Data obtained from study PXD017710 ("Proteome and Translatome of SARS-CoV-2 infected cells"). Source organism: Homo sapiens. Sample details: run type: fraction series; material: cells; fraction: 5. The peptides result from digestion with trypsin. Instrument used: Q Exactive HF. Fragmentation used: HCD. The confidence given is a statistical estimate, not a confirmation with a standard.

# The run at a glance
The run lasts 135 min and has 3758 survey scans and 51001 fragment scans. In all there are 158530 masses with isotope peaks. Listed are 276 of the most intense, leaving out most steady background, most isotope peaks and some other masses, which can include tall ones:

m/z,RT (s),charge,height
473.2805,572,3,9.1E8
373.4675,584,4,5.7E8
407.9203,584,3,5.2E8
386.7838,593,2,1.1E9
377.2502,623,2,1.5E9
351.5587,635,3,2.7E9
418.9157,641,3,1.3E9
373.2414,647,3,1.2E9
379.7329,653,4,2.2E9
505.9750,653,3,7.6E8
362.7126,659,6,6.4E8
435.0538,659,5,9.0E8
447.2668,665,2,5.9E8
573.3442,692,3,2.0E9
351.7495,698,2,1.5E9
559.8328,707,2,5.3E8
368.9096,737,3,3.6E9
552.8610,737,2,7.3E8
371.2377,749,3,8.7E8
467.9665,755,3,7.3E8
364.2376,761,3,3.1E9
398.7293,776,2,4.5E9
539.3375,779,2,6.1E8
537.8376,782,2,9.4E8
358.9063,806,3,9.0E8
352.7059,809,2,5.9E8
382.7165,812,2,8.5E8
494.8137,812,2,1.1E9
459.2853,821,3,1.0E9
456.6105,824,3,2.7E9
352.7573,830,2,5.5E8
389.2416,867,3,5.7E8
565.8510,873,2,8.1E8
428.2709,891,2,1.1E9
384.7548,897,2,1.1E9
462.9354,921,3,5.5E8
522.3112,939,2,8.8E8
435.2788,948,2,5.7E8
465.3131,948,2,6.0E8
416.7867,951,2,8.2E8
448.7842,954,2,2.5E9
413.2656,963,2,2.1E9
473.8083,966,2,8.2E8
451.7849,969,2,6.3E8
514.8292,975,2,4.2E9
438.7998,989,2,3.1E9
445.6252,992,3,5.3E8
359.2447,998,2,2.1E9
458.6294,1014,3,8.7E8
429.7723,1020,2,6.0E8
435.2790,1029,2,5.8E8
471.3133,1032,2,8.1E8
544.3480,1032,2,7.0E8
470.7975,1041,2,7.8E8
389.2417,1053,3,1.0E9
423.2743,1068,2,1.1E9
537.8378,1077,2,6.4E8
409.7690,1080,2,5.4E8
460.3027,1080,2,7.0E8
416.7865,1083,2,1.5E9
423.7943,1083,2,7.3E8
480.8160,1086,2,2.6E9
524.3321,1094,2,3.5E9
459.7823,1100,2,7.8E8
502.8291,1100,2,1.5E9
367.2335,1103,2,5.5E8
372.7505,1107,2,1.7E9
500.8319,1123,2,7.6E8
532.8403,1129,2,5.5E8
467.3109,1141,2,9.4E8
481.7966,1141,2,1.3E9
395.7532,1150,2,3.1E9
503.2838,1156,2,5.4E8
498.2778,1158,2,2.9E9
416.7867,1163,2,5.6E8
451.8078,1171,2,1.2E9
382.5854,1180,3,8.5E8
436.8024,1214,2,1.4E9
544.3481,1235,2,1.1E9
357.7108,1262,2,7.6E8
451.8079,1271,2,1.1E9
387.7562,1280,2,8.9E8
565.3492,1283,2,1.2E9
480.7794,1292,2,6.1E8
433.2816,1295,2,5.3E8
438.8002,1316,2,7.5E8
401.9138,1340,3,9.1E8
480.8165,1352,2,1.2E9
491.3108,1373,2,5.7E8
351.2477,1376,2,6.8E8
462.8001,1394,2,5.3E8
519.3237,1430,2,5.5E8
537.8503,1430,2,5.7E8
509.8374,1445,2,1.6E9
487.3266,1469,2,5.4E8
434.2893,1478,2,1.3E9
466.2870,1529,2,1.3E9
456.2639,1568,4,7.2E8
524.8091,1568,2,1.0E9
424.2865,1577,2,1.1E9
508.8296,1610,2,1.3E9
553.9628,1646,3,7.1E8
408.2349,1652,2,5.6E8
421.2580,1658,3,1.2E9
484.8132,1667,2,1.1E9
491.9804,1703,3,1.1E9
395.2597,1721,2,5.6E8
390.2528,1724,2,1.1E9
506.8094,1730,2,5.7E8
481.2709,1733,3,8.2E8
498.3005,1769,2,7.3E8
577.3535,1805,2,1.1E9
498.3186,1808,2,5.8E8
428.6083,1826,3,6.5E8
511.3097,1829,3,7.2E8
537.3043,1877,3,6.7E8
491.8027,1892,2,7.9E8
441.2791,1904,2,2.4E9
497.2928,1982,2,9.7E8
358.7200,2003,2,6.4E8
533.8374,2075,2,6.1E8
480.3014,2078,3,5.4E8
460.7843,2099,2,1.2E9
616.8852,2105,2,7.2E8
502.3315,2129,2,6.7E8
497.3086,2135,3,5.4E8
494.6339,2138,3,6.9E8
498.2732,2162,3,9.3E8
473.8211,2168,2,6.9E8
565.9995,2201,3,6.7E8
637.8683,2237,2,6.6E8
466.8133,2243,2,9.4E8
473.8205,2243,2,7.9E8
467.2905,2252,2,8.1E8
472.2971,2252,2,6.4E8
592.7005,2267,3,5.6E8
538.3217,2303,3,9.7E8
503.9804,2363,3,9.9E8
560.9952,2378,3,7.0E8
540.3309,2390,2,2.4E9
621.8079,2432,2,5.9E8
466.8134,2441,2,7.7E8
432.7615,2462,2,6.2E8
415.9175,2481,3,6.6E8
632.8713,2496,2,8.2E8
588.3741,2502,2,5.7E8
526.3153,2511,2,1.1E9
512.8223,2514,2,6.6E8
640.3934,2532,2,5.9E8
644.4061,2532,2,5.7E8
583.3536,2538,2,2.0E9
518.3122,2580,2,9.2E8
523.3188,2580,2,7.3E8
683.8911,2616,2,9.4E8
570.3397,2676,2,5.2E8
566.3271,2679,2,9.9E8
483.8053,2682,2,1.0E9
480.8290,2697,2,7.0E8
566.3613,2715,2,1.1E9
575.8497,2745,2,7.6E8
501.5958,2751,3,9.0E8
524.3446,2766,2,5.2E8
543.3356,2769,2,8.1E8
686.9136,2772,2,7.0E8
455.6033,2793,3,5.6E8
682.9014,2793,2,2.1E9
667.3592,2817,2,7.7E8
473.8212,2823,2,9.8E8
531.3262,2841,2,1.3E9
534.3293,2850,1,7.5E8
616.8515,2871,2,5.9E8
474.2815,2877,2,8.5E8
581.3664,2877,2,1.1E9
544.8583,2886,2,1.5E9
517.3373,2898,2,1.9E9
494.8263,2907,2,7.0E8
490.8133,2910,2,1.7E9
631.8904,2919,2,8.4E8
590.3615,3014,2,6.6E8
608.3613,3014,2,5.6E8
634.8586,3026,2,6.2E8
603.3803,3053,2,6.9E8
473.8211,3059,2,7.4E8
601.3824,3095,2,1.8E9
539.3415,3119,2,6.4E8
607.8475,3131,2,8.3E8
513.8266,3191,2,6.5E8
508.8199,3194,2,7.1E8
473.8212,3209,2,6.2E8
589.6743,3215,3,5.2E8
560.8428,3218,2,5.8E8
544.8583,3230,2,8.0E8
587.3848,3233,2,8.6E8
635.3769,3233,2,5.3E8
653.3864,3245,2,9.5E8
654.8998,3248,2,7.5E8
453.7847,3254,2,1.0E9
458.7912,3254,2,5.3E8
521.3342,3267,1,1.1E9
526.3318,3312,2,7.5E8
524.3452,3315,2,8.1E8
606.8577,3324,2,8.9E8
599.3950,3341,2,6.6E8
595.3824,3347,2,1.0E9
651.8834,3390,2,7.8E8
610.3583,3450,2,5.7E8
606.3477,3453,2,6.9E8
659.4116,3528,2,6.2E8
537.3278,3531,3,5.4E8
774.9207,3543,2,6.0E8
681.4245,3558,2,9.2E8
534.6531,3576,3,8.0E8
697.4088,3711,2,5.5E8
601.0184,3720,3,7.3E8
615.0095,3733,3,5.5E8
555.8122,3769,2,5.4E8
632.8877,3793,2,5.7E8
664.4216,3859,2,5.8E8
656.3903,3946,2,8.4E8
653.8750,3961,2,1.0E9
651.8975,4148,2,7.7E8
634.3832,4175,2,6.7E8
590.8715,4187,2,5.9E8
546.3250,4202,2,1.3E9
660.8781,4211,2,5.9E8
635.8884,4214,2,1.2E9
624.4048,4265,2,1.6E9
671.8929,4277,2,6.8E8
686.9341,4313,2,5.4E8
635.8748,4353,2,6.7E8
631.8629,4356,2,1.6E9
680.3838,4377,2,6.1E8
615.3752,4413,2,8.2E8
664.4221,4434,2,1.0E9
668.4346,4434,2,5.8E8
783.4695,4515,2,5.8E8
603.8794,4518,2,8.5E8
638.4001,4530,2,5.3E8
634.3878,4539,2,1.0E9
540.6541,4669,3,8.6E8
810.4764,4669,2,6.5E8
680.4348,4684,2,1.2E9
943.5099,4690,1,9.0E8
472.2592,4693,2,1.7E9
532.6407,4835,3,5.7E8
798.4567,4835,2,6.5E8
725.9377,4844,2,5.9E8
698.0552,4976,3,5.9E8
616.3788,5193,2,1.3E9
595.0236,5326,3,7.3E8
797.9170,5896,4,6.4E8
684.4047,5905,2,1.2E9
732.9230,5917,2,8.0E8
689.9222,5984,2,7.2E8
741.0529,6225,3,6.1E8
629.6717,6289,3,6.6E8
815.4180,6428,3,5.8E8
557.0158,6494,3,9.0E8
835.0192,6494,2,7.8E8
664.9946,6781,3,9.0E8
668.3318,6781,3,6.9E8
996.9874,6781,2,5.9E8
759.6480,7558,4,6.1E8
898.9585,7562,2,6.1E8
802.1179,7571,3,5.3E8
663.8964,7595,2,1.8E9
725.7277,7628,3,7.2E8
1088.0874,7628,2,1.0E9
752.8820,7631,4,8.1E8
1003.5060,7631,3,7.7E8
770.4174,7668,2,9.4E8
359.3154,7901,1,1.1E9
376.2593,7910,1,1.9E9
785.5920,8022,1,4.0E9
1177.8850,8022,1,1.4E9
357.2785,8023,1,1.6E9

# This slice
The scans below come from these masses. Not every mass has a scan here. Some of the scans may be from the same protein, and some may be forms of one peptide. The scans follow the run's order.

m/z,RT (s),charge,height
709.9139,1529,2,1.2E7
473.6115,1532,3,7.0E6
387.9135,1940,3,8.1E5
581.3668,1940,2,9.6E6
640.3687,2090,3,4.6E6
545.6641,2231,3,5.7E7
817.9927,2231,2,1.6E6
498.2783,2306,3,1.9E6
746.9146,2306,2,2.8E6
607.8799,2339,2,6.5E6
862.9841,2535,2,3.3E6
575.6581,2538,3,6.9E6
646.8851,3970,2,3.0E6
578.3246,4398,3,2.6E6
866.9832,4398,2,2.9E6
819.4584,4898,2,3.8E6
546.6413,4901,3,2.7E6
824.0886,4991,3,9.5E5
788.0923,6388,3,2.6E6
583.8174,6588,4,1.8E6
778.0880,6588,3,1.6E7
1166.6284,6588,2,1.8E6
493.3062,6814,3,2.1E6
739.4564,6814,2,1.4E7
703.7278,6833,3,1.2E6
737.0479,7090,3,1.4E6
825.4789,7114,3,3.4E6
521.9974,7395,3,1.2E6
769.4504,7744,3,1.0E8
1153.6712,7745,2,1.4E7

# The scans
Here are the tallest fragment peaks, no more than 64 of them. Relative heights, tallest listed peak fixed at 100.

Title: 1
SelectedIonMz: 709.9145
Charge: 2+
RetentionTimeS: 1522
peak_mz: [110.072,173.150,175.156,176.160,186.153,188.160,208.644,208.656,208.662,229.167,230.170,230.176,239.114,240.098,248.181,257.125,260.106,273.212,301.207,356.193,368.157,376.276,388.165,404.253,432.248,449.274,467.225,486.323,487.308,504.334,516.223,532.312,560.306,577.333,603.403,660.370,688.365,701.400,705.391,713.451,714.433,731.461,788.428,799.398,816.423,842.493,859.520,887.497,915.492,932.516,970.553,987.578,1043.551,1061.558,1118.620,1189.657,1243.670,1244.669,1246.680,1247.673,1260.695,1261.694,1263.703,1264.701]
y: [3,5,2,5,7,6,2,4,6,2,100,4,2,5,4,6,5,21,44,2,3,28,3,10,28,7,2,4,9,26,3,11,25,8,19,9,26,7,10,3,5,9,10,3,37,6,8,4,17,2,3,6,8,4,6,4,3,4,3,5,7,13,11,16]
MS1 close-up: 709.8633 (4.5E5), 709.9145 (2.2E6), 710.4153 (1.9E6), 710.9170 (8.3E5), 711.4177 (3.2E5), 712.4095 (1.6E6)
Fragment assignments:
y1 +K(+229.16): 376.276
y2 +Q: 504.334
y3 +V: 603.403
y4 +Q: 731.461
y5 +Q: 859.520
y6 +Q: 987.578
y7 +M: 1118.620
b1 +(+229.16)-A: 301.207
b2 +M: 432.248
b3 +Q: 560.306
b4 +Q: 688.365
b5 +Q: 816.423
b6 +V: 915.492
b7 +Q: 1043.551
y2-H2O: 486.323
y2-NH3: 487.308
y4-H2O: 713.451
y4-NH3: 714.433
y5-NH3: 842.493
y6-NH3: 970.553
b5-NH3: 799.398
a1: 273.212
a2: 404.253
a3: 532.312
a4: 660.370
a5: 788.428
a6: 887.497
p-NH3++: 701.400
internal QQ: 257.125
internal MQ: 260.106
internal QQV: 356.193
internal MQQ: 388.165
internal MQQQ: 516.223
cleaved tag: 230.170
Top hit: (+229.16)-AMQQQVQK(+229.16)
How sure: firm

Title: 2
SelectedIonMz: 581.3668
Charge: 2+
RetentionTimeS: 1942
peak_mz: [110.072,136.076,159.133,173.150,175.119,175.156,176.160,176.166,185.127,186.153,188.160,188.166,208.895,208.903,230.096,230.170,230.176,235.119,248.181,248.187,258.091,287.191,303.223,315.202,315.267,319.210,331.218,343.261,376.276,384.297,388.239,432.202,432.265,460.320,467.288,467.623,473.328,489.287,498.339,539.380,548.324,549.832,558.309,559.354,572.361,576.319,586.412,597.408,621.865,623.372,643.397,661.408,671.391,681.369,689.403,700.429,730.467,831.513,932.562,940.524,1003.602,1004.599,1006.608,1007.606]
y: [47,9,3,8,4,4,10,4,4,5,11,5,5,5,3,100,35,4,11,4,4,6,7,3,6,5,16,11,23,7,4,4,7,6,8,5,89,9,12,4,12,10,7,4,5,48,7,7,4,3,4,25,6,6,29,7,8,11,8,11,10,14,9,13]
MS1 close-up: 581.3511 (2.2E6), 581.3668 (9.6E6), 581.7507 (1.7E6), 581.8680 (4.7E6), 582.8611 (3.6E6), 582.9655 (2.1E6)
Fragment assignments:
y1 +K(+229.16): 376.276
y2 +P: 473.328
y3 +L: 586.412
y5 +GS: 730.467
y6 +T: 831.513
b1 +(+229.16)-T: 331.218
b2 +T: 432.265
b3 +G: 489.287
b4 +S: 576.319
b5 +L: 689.403
b4-H2O: 558.309
b5-H2O: 671.391
a1: 303.223
a4: 548.324
a5: 661.408
p-H2O++: 572.361
cleaved tag: 230.170
Top hit: (+229.16)-TTGSLPK(+229.16)
How sure: firm

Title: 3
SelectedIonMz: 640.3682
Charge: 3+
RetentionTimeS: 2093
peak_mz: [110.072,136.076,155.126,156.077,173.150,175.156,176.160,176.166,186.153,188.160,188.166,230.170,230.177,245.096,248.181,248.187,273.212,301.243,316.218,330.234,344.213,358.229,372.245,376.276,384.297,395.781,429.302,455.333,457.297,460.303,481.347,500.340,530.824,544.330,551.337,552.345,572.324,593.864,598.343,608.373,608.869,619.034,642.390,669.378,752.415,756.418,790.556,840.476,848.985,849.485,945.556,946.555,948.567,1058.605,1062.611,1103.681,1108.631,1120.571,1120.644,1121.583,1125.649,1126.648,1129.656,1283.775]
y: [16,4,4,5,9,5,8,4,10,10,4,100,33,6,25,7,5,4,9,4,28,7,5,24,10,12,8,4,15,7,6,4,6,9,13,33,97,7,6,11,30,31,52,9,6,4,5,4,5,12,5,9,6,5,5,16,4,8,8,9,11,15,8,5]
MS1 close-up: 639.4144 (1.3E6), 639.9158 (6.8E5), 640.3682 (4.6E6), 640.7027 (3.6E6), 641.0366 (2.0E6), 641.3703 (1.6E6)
Fragment assignments:
y1 +K(+229.16): 376.276
y3 +GK(+229.16): 790.556
y3++: 395.781
y4++ +E: 460.303
y6 +PS: 1103.681
y6++: 552.345
b1 +(+229.16)-N: 344.213
b2 +L: 457.297
b3 +D: 572.324
b4 +P: 669.378
y8-CH4SO: 1283.775
b5-CH4SO: 752.415
a1: 316.218
a2: 429.302
a3: 544.330
p-CH4SO+++: 619.034
cleaved tag: 230.170
Top hit: (+229.16)-NLDPM(+15.99)PSEGK(+229.16)K(+229.16)
How sure: firm

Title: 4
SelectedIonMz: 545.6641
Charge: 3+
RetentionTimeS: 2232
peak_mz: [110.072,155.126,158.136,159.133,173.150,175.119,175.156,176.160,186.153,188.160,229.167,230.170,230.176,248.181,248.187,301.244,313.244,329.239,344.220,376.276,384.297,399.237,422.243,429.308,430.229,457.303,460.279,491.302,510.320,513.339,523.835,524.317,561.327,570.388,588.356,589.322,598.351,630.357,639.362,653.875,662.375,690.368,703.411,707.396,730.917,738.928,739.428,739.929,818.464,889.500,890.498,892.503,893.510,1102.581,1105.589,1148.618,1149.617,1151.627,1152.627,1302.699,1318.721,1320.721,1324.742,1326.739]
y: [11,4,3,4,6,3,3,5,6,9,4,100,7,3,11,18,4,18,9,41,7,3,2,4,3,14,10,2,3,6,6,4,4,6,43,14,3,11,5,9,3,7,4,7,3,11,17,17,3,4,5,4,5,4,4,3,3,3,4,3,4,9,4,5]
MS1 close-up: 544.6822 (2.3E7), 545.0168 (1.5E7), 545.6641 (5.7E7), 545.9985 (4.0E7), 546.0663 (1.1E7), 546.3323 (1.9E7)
Fragment assignments:
y1 +K(+229.16): 376.276
y2 +D: 491.302
y3 +P: 588.356
y5++ +TK(+229.16): 523.835
y7++ +ME: 653.875
b1 +(+229.16)-V: 329.239
b2 +M: 460.279
b3 +E: 589.322
b4 +T: 690.368
b5++ +K(+229.16): 524.317
b7++ +PD: 630.357
a1: 301.244
a3: 561.327
a4: 662.375
cleaved tag: 230.170
Top hit: (+229.16)-VMETK(+229.16)PDK(+229.16)
How sure: firm

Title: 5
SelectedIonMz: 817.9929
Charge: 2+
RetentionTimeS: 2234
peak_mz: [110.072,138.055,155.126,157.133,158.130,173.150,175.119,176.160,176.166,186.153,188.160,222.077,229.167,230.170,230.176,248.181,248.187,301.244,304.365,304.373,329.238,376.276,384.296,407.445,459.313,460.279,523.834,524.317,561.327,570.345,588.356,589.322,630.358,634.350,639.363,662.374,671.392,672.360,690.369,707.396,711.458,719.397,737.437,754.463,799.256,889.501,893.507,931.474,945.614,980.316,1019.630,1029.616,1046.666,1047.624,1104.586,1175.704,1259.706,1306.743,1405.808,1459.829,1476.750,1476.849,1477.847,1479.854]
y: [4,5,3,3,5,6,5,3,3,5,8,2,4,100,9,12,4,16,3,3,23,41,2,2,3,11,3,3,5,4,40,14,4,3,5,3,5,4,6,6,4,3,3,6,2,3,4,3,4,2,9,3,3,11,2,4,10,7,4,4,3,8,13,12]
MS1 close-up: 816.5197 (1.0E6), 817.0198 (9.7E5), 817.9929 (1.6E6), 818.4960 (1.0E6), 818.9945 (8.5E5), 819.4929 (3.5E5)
Same neutral mass as scan 4, in a different charge state and at about the same time. Recurring here: scan 4's b2, b3, b4, b5++, b7++, y1, y3 and y5++.
Fragment assignments:
y1 +K(+229.16): 376.276
y3 +PD: 588.356
y4 +K(+229.16): 945.614
y5 +T: 1046.666
y5++: 523.834
y6 +E: 1175.704
y7 +M: 1306.743
b1 +(+229.16)-V: 329.238
b2 +M: 460.279
b3 +E: 589.322
b4 +T: 690.369
b5 +K(+229.16): 1047.624
b5++: 524.317
b7 +PD: 1259.706
b7++: 630.358
y3-H2O: 570.345
b4-H2O: 672.360
b5-H2O: 1029.616
a1: 301.244
a3: 561.327
a4: 662.374
a5: 1019.630
internal TK(+229.16): 459.313
internal TK(+229.16)PD: 671.392
internal METK(+229.16): 719.397
cleaved tag: 230.170
Top hit: (+229.16)-VMETK(+229.16)PDK(+229.16)
How sure: firm

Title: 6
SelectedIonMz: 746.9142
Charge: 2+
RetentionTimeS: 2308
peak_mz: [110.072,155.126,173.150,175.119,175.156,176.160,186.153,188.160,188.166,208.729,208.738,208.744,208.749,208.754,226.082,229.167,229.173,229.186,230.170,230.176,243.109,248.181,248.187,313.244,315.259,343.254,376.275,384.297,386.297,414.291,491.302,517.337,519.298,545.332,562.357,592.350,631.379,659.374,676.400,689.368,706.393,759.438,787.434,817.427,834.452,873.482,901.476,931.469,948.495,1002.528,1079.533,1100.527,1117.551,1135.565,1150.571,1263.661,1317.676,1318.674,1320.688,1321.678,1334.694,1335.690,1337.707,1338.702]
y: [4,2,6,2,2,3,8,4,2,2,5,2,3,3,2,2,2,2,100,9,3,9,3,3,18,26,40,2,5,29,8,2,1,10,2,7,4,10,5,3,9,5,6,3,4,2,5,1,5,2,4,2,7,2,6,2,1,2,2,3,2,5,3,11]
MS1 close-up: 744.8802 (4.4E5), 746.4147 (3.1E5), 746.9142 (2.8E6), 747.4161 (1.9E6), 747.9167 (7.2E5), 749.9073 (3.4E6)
Fragment assignments:
y1 +K(+229.16): 376.275
y2 +D: 491.302
y3 +T: 592.350
y4 +N: 706.393
y5 +Q: 834.452
y6 +N: 948.495
y7 +M: 1079.533
y8 +A: 1150.571
b1 +(+229.16)-L: 343.254
b2 +A: 414.291
b3 +M: 545.332
b4 +N: 659.374
b5 +Q: 787.434
b6 +N: 901.476
b7 +T: 1002.528
b8 +D: 1117.551
y4-NH3: 689.368
y5-NH3: 817.427
y6-NH3: 931.469
b8-NH3: 1100.527
a1: 315.259
a2: 386.297
a3: 517.337
a4: 631.379
a5: 759.438
a6: 873.482
internal NQ: 243.109
cleaved tag: 230.170
Top hit: (+229.16)-LAMNQNTDK(+229.16)
How sure: firm

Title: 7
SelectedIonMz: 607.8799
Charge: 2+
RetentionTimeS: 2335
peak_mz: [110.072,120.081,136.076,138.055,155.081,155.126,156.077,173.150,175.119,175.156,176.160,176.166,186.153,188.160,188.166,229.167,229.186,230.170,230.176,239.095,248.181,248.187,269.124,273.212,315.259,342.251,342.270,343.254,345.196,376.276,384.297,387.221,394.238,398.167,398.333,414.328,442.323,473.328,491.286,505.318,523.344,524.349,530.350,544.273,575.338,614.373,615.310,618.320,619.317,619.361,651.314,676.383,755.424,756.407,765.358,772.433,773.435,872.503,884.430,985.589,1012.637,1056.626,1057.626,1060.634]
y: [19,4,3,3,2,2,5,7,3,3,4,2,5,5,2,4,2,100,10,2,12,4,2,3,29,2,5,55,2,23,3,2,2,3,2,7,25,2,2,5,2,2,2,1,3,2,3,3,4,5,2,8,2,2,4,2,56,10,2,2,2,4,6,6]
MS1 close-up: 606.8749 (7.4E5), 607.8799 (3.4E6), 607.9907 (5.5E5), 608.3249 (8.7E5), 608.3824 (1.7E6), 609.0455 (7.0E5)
Fragment assignments:
y1 +K(+229.16): 376.276
y2 +E: 505.318
y3 +N: 619.361
y4 +G: 676.383
y5 +P: 773.435
y5++: 387.221
y6 +V: 872.503
b1 +(+229.16)-I: 343.254
b2 +V: 442.323
y5-H2O: 755.424
y5-NH3: 756.407
a1: 315.259
a2: 414.328
internal PG: 155.081
internal PGN: 269.124
internal PGNE: 398.167
cleaved tag: 230.170
Top hit: (+229.16)-IVPGNEK(+229.16)
How sure: firm

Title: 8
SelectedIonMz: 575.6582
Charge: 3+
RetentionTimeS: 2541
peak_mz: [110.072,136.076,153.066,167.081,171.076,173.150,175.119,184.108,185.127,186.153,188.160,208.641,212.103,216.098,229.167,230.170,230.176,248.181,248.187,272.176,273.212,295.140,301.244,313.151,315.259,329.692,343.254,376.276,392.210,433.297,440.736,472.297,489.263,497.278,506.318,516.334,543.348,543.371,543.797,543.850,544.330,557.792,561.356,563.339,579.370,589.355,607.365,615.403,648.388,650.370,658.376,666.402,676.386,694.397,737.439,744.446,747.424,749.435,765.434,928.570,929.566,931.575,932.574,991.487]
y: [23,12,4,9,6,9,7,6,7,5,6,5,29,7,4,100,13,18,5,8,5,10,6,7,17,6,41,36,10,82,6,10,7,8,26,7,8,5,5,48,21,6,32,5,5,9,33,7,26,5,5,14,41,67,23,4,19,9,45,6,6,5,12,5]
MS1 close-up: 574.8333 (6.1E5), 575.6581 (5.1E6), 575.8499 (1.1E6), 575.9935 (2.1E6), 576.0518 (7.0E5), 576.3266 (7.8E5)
Fragment assignments:
y1 +K(+229.16): 376.276
y2 +G: 433.297
y3 +Q: 561.356
y4 +S: 648.388
y5 +T: 749.435
b1 +(+229.16)-L: 343.254
b2 +Y: 506.318
b3 +T: 607.365
b4 +S: 694.397
b5 +A: 765.434
y2-NH3++: 208.641
y3-H2O: 543.348
y3-NH3: 544.330
b3-H2O: 589.355
b4-H2O: 676.386
b5-H2O: 747.424
a1: 315.259
a3: 579.370
a4: 666.402
a5: 737.439
internal PN-CO: 184.108
internal PN: 212.103
internal NT: 216.098
internal PNT-H2O: 295.140
internal PNT: 313.151
imm(Y): 136.076
cleaved tag: 230.170
Top hit: (+229.16)-LYTSAPNTSQGK(+229.16)
How sure: firm

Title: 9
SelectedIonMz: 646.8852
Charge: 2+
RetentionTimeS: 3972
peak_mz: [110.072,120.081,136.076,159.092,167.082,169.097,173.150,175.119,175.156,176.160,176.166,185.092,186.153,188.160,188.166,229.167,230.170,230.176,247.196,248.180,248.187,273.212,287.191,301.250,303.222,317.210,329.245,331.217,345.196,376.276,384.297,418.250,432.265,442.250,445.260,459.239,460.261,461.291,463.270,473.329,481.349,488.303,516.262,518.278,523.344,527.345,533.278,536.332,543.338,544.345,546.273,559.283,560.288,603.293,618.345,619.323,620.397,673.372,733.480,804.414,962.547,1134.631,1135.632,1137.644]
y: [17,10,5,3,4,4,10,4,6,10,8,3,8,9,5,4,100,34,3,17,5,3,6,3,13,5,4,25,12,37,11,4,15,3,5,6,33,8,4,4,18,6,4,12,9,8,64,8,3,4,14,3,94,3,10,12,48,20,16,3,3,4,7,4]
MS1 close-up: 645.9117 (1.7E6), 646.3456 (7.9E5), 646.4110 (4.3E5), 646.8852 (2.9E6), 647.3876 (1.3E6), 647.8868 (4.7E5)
Fragment assignments:
y1 +K(+229.16): 376.276
y2 +F: 523.344
y3 +P: 620.397
y4 +L: 733.480
y6 +ND: 962.547
b1 +(+229.16)-T: 331.217
b2 +N: 445.260
b3 +D: 560.288
b4 +L: 673.372
a1: 303.222
imm(F): 120.081
cleaved tag: 230.170
Top hit: (+229.16)-TNDLPFK(+229.16)
How sure: firm

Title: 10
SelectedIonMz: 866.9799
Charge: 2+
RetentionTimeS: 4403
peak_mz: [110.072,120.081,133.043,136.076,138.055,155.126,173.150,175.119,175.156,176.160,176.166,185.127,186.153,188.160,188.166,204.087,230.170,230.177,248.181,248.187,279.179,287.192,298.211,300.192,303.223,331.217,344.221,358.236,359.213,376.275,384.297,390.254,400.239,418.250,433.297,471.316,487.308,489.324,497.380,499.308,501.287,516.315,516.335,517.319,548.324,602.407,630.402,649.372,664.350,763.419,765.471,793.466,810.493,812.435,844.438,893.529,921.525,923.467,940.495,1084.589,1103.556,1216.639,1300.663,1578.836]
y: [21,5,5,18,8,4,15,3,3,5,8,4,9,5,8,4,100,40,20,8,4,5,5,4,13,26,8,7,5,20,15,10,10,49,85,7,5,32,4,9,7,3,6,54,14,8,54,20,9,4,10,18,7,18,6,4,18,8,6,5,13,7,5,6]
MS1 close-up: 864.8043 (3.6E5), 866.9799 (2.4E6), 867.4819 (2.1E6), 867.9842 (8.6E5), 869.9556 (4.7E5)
Fragment assignments:
y1 +K(+229.16): 376.275
y2 +G: 433.297
y3 +D: 548.324
y4 +T: 649.372
y5 +Y: 812.435
y6 +Q: 940.495
y7 +Y: 1103.556
y8 +L: 1216.639
b1 +(+229.16)-T: 331.217
b2 +S: 418.250
b3 +V: 517.319
b4 +L: 630.402
b5 +Y: 793.466
b6 +Q: 921.525
b7 +Y: 1084.589
b9 +TD: 1300.663
y6-NH3: 923.467
b2-H2O: 400.239
b3-H2O: 499.308
a1: 303.223
a2: 390.254
a3: 489.324
a4: 602.407
a5: 765.471
a6: 893.529
internal SVL: 300.192
imm(Y): 136.076
cleaved tag: 230.170
Top hit: (+229.16)-TSVLYQYTDGK(+229.16)
How sure: firm

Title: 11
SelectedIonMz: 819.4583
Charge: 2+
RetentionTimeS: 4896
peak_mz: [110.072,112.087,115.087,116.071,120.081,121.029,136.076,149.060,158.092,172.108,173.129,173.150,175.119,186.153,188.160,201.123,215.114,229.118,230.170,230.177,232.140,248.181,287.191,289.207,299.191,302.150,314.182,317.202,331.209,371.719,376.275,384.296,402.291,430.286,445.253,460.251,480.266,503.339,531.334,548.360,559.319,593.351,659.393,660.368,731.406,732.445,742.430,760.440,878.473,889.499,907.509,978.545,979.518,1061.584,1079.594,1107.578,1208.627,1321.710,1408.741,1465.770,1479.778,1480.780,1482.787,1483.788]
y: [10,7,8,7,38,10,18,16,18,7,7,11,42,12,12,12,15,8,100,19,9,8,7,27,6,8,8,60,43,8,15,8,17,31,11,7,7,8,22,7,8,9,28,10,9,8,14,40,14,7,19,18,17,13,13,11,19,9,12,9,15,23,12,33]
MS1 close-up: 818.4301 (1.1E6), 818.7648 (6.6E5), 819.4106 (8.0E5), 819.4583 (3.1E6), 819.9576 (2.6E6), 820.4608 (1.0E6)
Fragment assignments:
y1 +R: 175.119
y2 +G: 232.140
y3 +V: 331.209
y4 +E: 460.251
y5 +V: 559.319
y6 +T: 660.368
y7 +A: 731.406
y8 +F: 878.473
y9 +T: 979.518
y10 +Q: 1107.578
y11 +T: 1208.627
y12 +L: 1321.710
b1 +(+229.16)-S: 317.202
b2 +L: 430.286
b3 +T: 531.334
b4 +Q: 659.393
b5 +T: 760.440
b6 +F: 907.509
b7 +A: 978.545
b8 +T: 1079.594
y1-NH3: 158.092
y2-NH3: 215.114
y3-NH3: 314.182
b5-H2O: 742.430
b6-H2O: 889.499
b8-H2O: 1061.584
a1: 289.207
a2: 402.291
a3: 503.339
a5: 732.445
internal TV-CO: 173.129
internal TV: 201.123
internal VE: 229.118
imm(R-NH3): 112.087
imm(F): 120.081
cleaved tag: 230.170
Top hit: (+229.16)-SLTQTFATVEVGR
How sure: firm

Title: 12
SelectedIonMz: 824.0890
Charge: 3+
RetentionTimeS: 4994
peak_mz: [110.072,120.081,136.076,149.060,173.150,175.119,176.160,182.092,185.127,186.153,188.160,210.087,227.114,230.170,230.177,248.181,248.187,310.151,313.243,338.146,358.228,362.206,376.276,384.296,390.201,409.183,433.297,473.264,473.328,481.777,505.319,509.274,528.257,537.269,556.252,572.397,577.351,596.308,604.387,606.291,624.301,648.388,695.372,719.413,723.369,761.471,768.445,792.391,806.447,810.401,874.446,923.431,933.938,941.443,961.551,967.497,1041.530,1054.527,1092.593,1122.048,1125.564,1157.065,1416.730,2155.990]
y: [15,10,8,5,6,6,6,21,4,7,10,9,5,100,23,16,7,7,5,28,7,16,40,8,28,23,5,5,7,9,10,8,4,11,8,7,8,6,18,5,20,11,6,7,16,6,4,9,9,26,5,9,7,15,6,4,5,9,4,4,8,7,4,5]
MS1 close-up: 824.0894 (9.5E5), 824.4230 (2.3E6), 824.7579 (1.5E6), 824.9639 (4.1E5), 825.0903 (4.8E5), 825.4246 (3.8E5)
Fragment assignments:
y1 +K(+229.16): 376.276
y2 +E: 505.319
y3 +V: 604.387
y4 +D: 719.413
y5 +S: 806.447
y6++ +R: 481.777
y8++ +ND: 596.308
y11 +AGP: 1416.730
y14++ +SML: 874.446
y16++ +SV: 967.497
b1 +(+229.16)-C(+57.02): 390.201
b2 +F: 537.269
b3 +S: 624.301
b4 +V: 723.369
b5 +S: 810.401
b6 +M: 941.443
b7 +L: 1054.527
b8 +A: 1125.564
b15++: 933.938
y6-NH3++: 473.264
b3-H2O: 606.291
b5-H2O: 792.391
b6-H2O: 923.431
a1: 362.206
a2: 509.274
a4: 695.372
internal LA: 185.127
imm(F): 120.081
cleaved tag: 230.170
Top hit: (+229.16)-C(+57.02)FSVSMLAGPNDRSDVEK(+229.16)
How sure: firm

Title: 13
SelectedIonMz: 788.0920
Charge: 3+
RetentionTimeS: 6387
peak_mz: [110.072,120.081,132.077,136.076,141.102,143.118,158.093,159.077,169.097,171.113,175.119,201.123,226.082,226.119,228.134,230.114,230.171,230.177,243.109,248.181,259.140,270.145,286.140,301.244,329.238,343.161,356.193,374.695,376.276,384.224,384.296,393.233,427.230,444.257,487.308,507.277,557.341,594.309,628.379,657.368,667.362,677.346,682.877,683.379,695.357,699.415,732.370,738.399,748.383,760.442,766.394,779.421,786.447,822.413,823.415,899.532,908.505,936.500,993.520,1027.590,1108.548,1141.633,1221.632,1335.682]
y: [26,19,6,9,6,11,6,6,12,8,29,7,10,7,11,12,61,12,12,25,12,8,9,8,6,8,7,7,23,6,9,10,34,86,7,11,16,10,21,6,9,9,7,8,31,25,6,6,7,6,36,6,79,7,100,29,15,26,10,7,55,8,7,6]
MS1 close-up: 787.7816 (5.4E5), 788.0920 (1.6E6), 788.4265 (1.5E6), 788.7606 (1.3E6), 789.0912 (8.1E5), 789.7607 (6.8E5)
Fragment assignments:
y1 +R: 175.119
y4 +PAT: 444.257
y5 +I: 557.341
y6 +A: 628.379
y7 +A: 699.415
y8 +S: 786.447
y9 +L: 899.532
y10 +Q: 1027.590
y11 +N: 1141.633
b1 +(+229.16)-Y: 393.233
b2 +N: 507.277
b3 +S: 594.309
b4 +T: 695.357
b5 +A: 766.394
b6 +G: 823.415
b7 +I: 936.500
b8 +G: 993.520
b9 +D: 1108.548
b10 +L: 1221.632
b11 +N: 1335.682
y1-NH3: 158.093
y2-NH3: 259.140
y4-NH3: 427.230
b4-H2O: 677.346
b5-H2O: 748.383
a4: 667.362
a5: 738.399
a7: 908.505
internal PA-CO: 141.102
internal GI-CO: 143.118
internal SA: 159.077
internal PA: 169.097
internal GI: 171.113
internal LS: 201.123
internal LN: 228.134
internal TAG: 230.114
internal NQ: 243.109
internal PAT: 270.145
internal IGD: 286.140
internal DLN: 343.161
internal LNQ: 356.193
imm(Y): 136.076
cleaved tag: 230.171
Top hit: (+229.16)-YNSTAGIGDLNQLSAAIPATR
How sure: firm

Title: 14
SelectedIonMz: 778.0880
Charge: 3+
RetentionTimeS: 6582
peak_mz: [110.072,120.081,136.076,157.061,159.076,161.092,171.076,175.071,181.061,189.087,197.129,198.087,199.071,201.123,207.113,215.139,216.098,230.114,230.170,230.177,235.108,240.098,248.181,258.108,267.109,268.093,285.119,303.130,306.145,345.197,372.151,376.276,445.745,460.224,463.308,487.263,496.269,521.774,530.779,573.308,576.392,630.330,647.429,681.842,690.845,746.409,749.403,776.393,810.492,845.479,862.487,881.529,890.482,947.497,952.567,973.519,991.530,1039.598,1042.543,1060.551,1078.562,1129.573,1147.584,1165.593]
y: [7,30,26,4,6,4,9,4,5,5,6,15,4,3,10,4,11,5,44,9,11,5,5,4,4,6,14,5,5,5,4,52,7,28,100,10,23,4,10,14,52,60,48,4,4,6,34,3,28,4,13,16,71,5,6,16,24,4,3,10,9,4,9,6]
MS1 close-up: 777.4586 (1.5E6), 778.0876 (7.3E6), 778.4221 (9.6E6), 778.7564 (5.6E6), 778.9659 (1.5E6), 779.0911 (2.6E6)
Fragment assignments:
y1 +K(+229.16): 376.276
y2 +S: 463.308
y3 +I: 576.392
y4 +A: 647.429
y5 +Y: 810.492
y6 +A: 881.529
y7 +A: 952.567
y8 +S: 1039.598
b1 +(+229.16)-D: 345.197
b2 +D: 460.224
b3 +L: 573.308
b4 +G: 630.330
b6 +FI: 890.482
b7 +T: 991.530
b8 +S: 1078.562
b9 +S: 1165.593
b7-H2O: 973.519
b8-H2O: 1060.551
b9-H2O: 1147.584
a6: 862.487
internal SS-H2O: 157.061
internal SA: 159.076
internal TS-CO: 161.092
internal TS-H2O: 171.076
internal SS: 175.071
internal TS: 189.087
internal IT-H2O: 197.129
internal SQ-H2O: 198.087
internal IS: 201.123
internal AY-CO: 207.113
internal IT: 215.139
internal SQ: 216.098
internal SAA: 230.114
internal AY: 235.108
internal SSQ-H2O: 285.119
internal SSQ: 303.130
internal AAY: 306.145
imm(F): 120.081
imm(Y): 136.076
cleaved tag: 230.170
Top hit: (+229.16)-DDLGFITSSQSAAYAISK(+229.16)
How sure: firm

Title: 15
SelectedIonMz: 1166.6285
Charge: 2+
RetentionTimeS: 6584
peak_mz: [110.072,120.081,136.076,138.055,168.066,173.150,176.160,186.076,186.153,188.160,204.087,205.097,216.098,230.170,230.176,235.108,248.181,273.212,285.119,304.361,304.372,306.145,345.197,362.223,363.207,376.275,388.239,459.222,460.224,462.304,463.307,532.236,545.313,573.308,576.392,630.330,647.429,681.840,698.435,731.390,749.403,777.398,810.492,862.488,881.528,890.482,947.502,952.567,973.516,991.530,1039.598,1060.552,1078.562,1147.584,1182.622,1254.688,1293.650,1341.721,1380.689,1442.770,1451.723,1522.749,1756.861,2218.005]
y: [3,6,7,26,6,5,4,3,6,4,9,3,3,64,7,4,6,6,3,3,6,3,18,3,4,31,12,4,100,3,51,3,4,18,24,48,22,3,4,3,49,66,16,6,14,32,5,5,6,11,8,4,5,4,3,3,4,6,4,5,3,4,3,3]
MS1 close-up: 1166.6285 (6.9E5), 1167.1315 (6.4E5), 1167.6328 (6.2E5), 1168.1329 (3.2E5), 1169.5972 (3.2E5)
Same neutral mass as scan 14, at another charge and at about the same time. Recurring here: scan 14's y1, y2, y3, y4, y5, y6, y7 and y8.
Fragment assignments:
y1 +K(+229.16): 376.275
y2 +S: 463.307
y3 +I: 576.392
y4 +A: 647.429
y5 +Y: 810.492
y6 +A: 881.528
y7 +A: 952.567
y8 +S: 1039.598
y10 +SQ: 1254.688
y11 +S: 1341.721
y12 +T: 1442.770
b1 +(+229.16)-D: 345.197
b2 +D: 460.224
b3 +L: 573.308
b4 +G: 630.330
b5 +F: 777.398
b6 +I: 890.482
b7 +T: 991.530
b8 +S: 1078.562
b10 +SQ: 1293.650
b11 +S: 1380.689
b12 +A: 1451.723
b13 +A: 1522.749
b15 +YA: 1756.861
b7-H2O: 973.516
b8-H2O: 1060.552
b9-H2O: 1147.584
a3: 545.313
a5: 749.403
a6: 862.488
internal GF: 205.097
internal SQ: 216.098
internal AY: 235.108
internal AAY: 306.145
imm(F): 120.081
imm(Y): 136.076
cleaved tag: 230.170
Top hit: (+229.16)-DDLGFITSSQSAAYAISK(+229.16)
How sure: firm

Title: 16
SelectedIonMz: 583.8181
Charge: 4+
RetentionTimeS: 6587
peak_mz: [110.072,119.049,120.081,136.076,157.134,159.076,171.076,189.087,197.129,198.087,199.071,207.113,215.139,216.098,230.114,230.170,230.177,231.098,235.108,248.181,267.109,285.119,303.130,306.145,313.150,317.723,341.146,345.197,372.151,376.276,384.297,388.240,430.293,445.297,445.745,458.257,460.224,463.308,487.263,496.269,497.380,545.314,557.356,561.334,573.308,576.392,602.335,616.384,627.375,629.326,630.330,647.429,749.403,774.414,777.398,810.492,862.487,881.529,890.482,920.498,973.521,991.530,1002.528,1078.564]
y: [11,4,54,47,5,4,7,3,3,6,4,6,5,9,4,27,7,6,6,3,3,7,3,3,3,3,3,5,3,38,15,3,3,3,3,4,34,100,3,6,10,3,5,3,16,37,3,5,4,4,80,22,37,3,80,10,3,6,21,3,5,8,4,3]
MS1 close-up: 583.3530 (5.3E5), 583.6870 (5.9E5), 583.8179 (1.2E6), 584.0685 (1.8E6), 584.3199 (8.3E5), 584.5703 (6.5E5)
Same neutral mass as scan 15, in a different charge state and at about the same time. Recurring here: scan 15's b7, b8, y1, y2, y3, y4, y5 and y6.
Fragment assignments:
y1 +K(+229.16): 376.276
y2 +S: 463.308
y3 +I: 576.392
y4 +A: 647.429
y5 +Y: 810.492
y6 +A: 881.529
b1 +(+229.16)-D: 345.197
b2 +D: 460.224
b3 +L: 573.308
b4 +G: 630.330
b5 +F: 777.398
b6 +I: 890.482
b7 +T: 991.530
b8 +S: 1078.564
y2-H2O: 445.297
b7-H2O: 973.521
a3: 545.314
a4: 602.335
a5: 749.403
a6: 862.487
internal SA: 159.076
internal TS-H2O: 171.076
internal TS: 189.087
internal IT-H2O: 197.129
internal SQ-H2O: 198.087
internal AY-CO: 207.113
internal IT: 215.139
internal SQ: 216.098
internal SAA: 230.114
internal AY: 235.108
internal SSQ-H2O: 285.119
internal SSQ: 303.130
internal AAY: 306.145
imm(F): 120.081
imm(Y): 136.076
cleaved tag: 230.170
Top hit: (+229.16)-DDLGFITSSQSAAYAISK(+229.16)
How sure: firm

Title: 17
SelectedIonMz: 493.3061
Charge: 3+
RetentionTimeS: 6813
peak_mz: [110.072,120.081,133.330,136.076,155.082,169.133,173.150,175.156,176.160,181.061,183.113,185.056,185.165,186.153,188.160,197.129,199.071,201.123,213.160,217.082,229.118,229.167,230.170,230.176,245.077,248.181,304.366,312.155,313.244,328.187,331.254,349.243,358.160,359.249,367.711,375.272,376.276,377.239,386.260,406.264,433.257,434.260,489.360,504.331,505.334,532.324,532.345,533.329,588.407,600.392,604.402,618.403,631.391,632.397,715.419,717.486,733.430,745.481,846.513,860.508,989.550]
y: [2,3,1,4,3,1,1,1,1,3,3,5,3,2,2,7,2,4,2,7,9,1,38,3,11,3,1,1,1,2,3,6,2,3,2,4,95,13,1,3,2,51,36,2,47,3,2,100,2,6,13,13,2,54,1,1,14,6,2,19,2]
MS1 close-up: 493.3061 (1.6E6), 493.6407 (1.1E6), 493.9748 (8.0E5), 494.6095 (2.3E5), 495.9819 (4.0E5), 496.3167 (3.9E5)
Fragment assignments:
y1 +K(+229.16): 376.276
y2 +I: 489.360
y3 +E: 618.403
y4 +D: 733.430
y5 +L: 846.513
b1 +(+229.16)-F: 377.239
b2 +G: 434.260
b3 +V: 533.329
b4 +V: 632.397
b5 +L: 745.481
b6 +D: 860.508
b7 +E: 989.550
y1-NH3: 359.249
y3-H2O: 600.392
y4-H2O: 715.419
a1: 349.243
a2: 406.264
a3: 505.334
a4: 604.402
a5: 717.486
internal VL-CO: 185.165
internal LD-CO: 201.123
internal VL: 213.160
internal DE-CO: 217.082
internal LD: 229.118
internal DE: 245.077
internal VLD: 328.187
internal LDE: 358.160
imm(F): 120.081
cleaved tag: 230.170
Top hit: (+229.16)-FGVVLDEIK(+229.16)
How sure: firm

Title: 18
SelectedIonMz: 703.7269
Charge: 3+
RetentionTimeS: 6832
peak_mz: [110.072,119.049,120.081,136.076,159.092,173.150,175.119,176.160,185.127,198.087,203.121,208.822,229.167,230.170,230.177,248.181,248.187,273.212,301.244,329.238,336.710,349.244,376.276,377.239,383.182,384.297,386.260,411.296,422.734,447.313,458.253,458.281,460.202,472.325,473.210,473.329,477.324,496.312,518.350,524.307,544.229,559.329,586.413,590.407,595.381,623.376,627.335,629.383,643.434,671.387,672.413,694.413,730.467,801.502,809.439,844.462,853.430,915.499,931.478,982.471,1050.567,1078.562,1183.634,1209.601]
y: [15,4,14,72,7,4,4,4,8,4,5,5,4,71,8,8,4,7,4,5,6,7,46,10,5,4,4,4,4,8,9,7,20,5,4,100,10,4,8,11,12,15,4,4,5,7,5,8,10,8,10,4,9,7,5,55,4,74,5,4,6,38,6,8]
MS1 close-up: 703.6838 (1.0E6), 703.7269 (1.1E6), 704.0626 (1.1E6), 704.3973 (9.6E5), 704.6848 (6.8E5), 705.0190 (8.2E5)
Fragment assignments:
y1 +K(+229.16): 376.276
y2 +P: 473.329
y3 +L: 586.413
y4 +G: 643.434
y5 +S: 730.467
y6 +A: 801.502
b1 +(+229.16)-V: 329.238
b2 +E: 458.281
b3 +T: 559.329
b4 +I: 672.413
b6 +GD: 844.462
b7 +A: 915.499
b8 +Y: 1078.562
b9 +M: 1209.601
a1: 301.244
a8: 1050.567
imm(Y): 136.076
cleaved tag: 230.170
Top hit: (+229.16)-VETIGDAYMVASGLPK(+229.16)
How sure: firm

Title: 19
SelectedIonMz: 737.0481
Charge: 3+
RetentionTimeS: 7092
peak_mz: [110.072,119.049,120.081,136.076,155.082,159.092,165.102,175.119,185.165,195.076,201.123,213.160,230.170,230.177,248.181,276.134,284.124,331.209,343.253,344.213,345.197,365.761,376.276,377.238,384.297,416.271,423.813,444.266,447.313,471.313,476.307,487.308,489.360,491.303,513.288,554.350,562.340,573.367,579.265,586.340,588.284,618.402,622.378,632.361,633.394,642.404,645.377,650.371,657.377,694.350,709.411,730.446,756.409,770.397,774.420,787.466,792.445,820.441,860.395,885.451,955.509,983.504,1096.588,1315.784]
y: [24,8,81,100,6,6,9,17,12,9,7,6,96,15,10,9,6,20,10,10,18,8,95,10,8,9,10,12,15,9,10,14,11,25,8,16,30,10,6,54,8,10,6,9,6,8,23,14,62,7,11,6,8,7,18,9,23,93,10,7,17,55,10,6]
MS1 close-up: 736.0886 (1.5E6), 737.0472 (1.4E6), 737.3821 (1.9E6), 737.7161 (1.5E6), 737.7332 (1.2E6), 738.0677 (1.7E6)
Fragment assignments:
y1 +K(+229.16): 376.276
y2 +D: 491.303
y3 +A: 562.340
b1 +(+229.16)-L: 343.253
b2 +Q: 471.313
b3 +D: 586.340
b4 +A: 657.377
b5 +Y: 820.441
b6 +Y: 983.504
b7 +I: 1096.588
y4-CH4SO: 645.377
y5-CH4SO: 774.420
a5: 792.445
a6: 955.509
internal FQ: 276.134
imm(F): 120.081
imm(Y): 136.076
cleaved tag: 230.170
Top hit: (+229.16)-LQDAYYIFQEM(+15.99)ADK(+229.16)
How sure: firm

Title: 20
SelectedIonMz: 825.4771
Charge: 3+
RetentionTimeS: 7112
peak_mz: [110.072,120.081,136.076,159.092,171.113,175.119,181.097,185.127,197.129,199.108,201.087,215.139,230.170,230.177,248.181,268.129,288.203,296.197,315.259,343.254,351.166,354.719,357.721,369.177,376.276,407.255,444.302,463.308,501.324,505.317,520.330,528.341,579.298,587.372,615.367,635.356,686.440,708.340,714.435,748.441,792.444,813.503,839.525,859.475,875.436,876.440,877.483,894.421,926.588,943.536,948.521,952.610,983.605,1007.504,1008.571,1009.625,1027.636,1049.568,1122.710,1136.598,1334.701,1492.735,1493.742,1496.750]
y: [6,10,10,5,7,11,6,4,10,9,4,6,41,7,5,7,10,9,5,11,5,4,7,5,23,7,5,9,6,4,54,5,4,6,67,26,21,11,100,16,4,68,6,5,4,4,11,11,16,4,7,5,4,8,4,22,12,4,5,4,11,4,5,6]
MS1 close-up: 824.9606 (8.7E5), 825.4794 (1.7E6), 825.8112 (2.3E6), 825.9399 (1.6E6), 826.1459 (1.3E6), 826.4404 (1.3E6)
Fragment assignments:
y1 +K(+229.16): 376.276
y2 +S: 463.308
y3 +G: 520.330
y4 +D: 635.356
y5 +L: 748.441
y6 +E: 877.483
y7 +A: 948.521
y8 +T: 1049.568
y9 +S: 1136.598
y11 +PT: 1334.701
b1 +(+229.16)-I: 343.254
b2 +T: 444.302
b3 +G: 501.324
b4 +N: 615.367
b5 +V: 714.435
b6 +V: 813.503
b7 +I: 926.588
b8 +T: 1027.636
y6-H2O: 859.475
b8-H2O: 1009.625
b9-H2O: 1122.710
a1: 315.259
a4: 587.372
a5: 686.440
internal PT-CO: 171.113
internal PT-H2O: 181.097
internal IT-H2O: 197.129
internal PT: 199.108
internal AE: 201.087
internal IT: 215.139
cleaved tag: 230.170
Top hit: (+229.16)-ITGNVVITLPTSTAELDGSK(+229.16)
How sure: firm

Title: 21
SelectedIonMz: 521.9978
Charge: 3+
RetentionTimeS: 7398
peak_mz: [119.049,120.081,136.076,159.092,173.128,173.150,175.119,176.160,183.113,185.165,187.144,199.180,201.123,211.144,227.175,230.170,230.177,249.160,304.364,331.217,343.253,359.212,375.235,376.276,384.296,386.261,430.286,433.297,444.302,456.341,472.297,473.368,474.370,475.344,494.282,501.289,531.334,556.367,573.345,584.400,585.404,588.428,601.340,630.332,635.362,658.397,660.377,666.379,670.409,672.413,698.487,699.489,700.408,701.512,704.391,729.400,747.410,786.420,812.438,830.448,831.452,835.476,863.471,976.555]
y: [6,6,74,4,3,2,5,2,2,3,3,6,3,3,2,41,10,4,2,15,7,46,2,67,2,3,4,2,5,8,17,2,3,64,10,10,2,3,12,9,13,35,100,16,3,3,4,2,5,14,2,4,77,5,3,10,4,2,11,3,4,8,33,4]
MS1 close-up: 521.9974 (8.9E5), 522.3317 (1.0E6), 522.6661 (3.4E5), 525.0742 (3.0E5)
Fragment assignments:
y1 +K(+229.16): 376.276
y2 +V: 475.344
y3 +L: 588.428
y4 +L: 701.512
b1 +(+229.16)-E: 359.212
b2 +L: 472.297
b3 +E: 601.340
b4 +V: 700.408
b5 +Y: 863.471
b6 +L: 976.555
a1: 331.217
a2: 444.302
a3: 573.345
a4: 672.413
a5: 835.476
internal LL-CO: 199.180
internal LL: 227.175
imm(Y): 136.076
cleaved tag: 230.170
Top hit: (+229.16)-ELEVYLLVK(+229.16)
How sure: firm

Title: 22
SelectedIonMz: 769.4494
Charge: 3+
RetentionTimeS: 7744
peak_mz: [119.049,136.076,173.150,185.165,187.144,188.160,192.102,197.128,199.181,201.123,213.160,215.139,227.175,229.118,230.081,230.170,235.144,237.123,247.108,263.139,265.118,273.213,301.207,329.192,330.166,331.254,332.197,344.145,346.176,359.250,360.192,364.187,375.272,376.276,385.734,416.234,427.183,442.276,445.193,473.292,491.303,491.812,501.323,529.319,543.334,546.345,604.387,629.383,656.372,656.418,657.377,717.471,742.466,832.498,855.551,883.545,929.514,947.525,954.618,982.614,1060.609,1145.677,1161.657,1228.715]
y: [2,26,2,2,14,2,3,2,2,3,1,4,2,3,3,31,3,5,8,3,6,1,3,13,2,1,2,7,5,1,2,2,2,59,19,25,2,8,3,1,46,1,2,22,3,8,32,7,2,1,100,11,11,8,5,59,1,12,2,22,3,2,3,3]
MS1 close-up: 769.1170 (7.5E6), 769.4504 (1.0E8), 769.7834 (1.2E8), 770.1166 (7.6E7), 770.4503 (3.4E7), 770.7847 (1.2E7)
Fragment assignments:
y1 +K(+229.16): 376.276
y2 +D: 491.303
y3 +I: 604.387
y4 +L: 717.471
y5 +D: 832.498
y6 +D: 947.525
y7 +I: 1060.609
y8 +T: 1161.657
b1 +(+229.16)-A: 301.207
b2 +D: 416.234
b3 +I: 529.319
b4 +Q: 657.377
b6 +LL: 883.545
b7 +V: 982.614
b8 +Y: 1145.677
y1-NH3: 359.250
y2-H2O: 473.292
y6-H2O: 929.514
b9-H2O: 1228.715
a1: 273.213
a3: 501.323
a4: 629.383
a6: 855.551
a7: 954.618
internal LV-CO: 185.165
internal TI-CO: 187.144
internal TI-H2O: 197.128
internal LL-CO: 199.181
internal DI-CO: 201.123
internal LV: 213.160
internal TI: 215.139
internal LL: 227.175
internal DI: 229.118
internal VY-CO: 235.144
internal YT-CO: 237.123
internal YT-H2O: 247.108
internal VY: 263.139
internal YT: 265.118
internal TID: 330.166
internal IDD: 344.145
internal VYT-H2O: 346.176
internal VYT: 364.187
internal TIDD: 445.193
imm(Y): 136.076
cleaved tag: 230.170
Top hit: (+229.16)-ADIQLLVYTIDDLIDK(+229.16)
How sure: firm

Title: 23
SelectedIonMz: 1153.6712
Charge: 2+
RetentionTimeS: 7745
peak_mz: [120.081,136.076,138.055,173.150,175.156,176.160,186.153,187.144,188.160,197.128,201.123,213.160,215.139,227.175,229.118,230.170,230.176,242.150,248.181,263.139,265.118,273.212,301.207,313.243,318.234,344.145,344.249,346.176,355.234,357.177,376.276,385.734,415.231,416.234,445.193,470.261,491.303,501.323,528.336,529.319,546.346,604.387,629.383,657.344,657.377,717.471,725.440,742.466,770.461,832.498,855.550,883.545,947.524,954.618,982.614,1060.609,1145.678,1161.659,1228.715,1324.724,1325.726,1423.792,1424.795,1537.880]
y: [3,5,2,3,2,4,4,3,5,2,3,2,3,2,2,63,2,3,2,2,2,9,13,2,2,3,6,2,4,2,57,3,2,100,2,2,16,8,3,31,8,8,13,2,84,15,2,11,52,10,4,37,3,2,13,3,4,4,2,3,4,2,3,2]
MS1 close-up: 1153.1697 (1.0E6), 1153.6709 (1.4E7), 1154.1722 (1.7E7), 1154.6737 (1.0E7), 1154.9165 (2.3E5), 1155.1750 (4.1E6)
Same neutral mass as scan 22, in a different charge state and at about the same time. The peaks in common include scan 22's y1, y2, y3, y4, y5, y6, y7 and y8.
Fragment assignments:
y1 +K(+229.16): 376.276
y2 +D: 491.303
y3 +I: 604.387
y4 +L: 717.471
y5 +D: 832.498
y6 +D: 947.524
y7 +I: 1060.609
y8 +T: 1161.659
y9 +Y: 1324.724
y10 +V: 1423.792
b1 +(+229.16)-A: 301.207
b2 +D: 416.234
b3 +I: 529.319
b4 +Q: 657.377
b5 +L: 770.461
b6 +L: 883.545
b7 +V: 982.614
b8 +Y: 1145.678
b9-H2O: 1228.715
a1: 273.212
a3: 501.323
a4: 629.383
a5: 742.466
a6: 855.550
a7: 954.618
internal TI-CO: 187.144
internal TI-H2O: 197.128
internal DI-CO: 201.123
internal LV: 213.160
internal TI: 215.139
internal LL: 227.175
internal DI: 229.118
internal IQ: 242.150
internal VY: 263.139
internal YT: 265.118
internal IDD: 344.145
internal IQL: 355.234
internal DIQ: 357.177
internal TIDD: 445.193
internal DIQL: 470.261
imm(Y): 136.076
cleaved tag: 230.170
y9 iso1: 1325.726
y10 iso1: 1424.795
Top hit: (+229.16)-ADIQLLVYTIDDLIDK(+229.16)
How sure: firm

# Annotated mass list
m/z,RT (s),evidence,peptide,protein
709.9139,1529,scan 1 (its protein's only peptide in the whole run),(+229.16)-AMQQQVQK(+229.16),HSPBP1 (rests on one peptide)
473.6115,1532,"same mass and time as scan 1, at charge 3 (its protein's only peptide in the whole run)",(+229.16)-AMQQQVQK(+229.16),HSPBP1 (rests on one peptide)
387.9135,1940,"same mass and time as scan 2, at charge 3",(+229.16)-TTGSLPK(+229.16),DNTTIP2
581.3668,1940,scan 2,(+229.16)-TTGSLPK(+229.16),DNTTIP2
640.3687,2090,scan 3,(+229.16)-NLDPM(+15.99)PSEGK(+229.16)K(+229.16),SLC37A4
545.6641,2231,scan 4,(+229.16)-VMETK(+229.16)PDK(+229.16),UFD1
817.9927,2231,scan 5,(+229.16)-VMETK(+229.16)PDK(+229.16),UFD1
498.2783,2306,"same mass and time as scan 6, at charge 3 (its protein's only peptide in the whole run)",(+229.16)-LAMNQNTDK(+229.16),ATRX (rests on one peptide)
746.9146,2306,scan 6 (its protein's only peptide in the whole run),(+229.16)-LAMNQNTDK(+229.16),ATRX (rests on one peptide)
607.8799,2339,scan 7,(+229.16)-IVPGNEK(+229.16),DNTTIP2
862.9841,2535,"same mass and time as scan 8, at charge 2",(+229.16)-LYTSAPNTSQGK(+229.16),DNTTIP2
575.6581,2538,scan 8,(+229.16)-LYTSAPNTSQGK(+229.16),DNTTIP2
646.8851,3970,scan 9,(+229.16)-TNDLPFK(+229.16),GUCY2C
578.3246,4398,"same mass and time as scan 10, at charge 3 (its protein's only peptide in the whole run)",(+229.16)-TSVLYQYTDGK(+229.16),RAB27A (rests on one peptide)
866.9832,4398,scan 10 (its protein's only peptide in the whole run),(+229.16)-TSVLYQYTDGK(+229.16),RAB27A (rests on one peptide)
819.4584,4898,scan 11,(+229.16)-SLTQTFATVEVGR,DNTTIP2
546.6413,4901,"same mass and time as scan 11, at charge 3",(+229.16)-SLTQTFATVEVGR,DNTTIP2
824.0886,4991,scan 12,(+229.16)-C(+57.02)FSVSMLAGPNDRSDVEK(+229.16),UFD1
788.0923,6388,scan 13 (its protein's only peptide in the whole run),(+229.16)-YNSTAGIGDLNQLSAAIPATR,CPNE8 (rests on one peptide)
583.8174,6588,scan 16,(+229.16)-DDLGFITSSQSAAYAISK(+229.16),SLC37A4
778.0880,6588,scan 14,(+229.16)-DDLGFITSSQSAAYAISK(+229.16),SLC37A4
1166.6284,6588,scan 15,(+229.16)-DDLGFITSSQSAAYAISK(+229.16),SLC37A4
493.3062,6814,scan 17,(+229.16)-FGVVLDEIK(+229.16),COPE
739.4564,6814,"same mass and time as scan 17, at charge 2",(+229.16)-FGVVLDEIK(+229.16),COPE
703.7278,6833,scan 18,(+229.16)-VETIGDAYMVASGLPK(+229.16),GUCY2C (or a close relative)
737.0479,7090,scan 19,(+229.16)-LQDAYYIFQEM(+15.99)ADK(+229.16),COPE
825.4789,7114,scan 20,(+229.16)-ITGNVVITLPTSTAELDGSK(+229.16),KIAA0319L
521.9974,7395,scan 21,(+229.16)-ELEVYLLVK(+229.16),GUCY2C
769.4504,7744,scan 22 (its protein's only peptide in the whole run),(+229.16)-ADIQLLVYTIDDLIDK(+229.16),ABHD10 (rests on one peptide)
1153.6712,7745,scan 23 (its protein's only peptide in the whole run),(+229.16)-ADIQLLVYTIDDLIDK(+229.16),ABHD10 (rests on one peptide)

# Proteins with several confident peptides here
- Scans 2, 7, 8 and 11: 4 peptides of Deoxynucleotidyltransferase terminal-interacting protein 2 (DNTTIP2, Q5QJE6). These scans cover residues 71-77, 221-227, 362-374 and 426-437 of its 756 residues.
- Scans 3, 14, 15 and 16: 2 peptides of Glucose-6-phosphate exchanger SLC37A4 (SLC37A4, O43826). These scans cover residues 47-64 and 198-208 of its 429 residues.
- Scans 4, 5 and 12: 2 peptides of Ubiquitin recognition factor in ER-associated degradation protein 1 (UFD1, Q92890). These scans cover residues 25-42 and 171-178 of its 307 residues.
- Scans 9, 18 and 21: 3 peptides of Guanylyl cyclase C (GUCY2C, P25092). These scans cover residues 177-183, 717-725 and 868-883 of its 1073 residues. 1 of the peptides could also come from a close relative.
- Scans 17 and 19: 2 peptides of Coatomer subunit epsilon (COPE, O14579). These scans cover residues 66-74 and 198-211 of its 308 residues.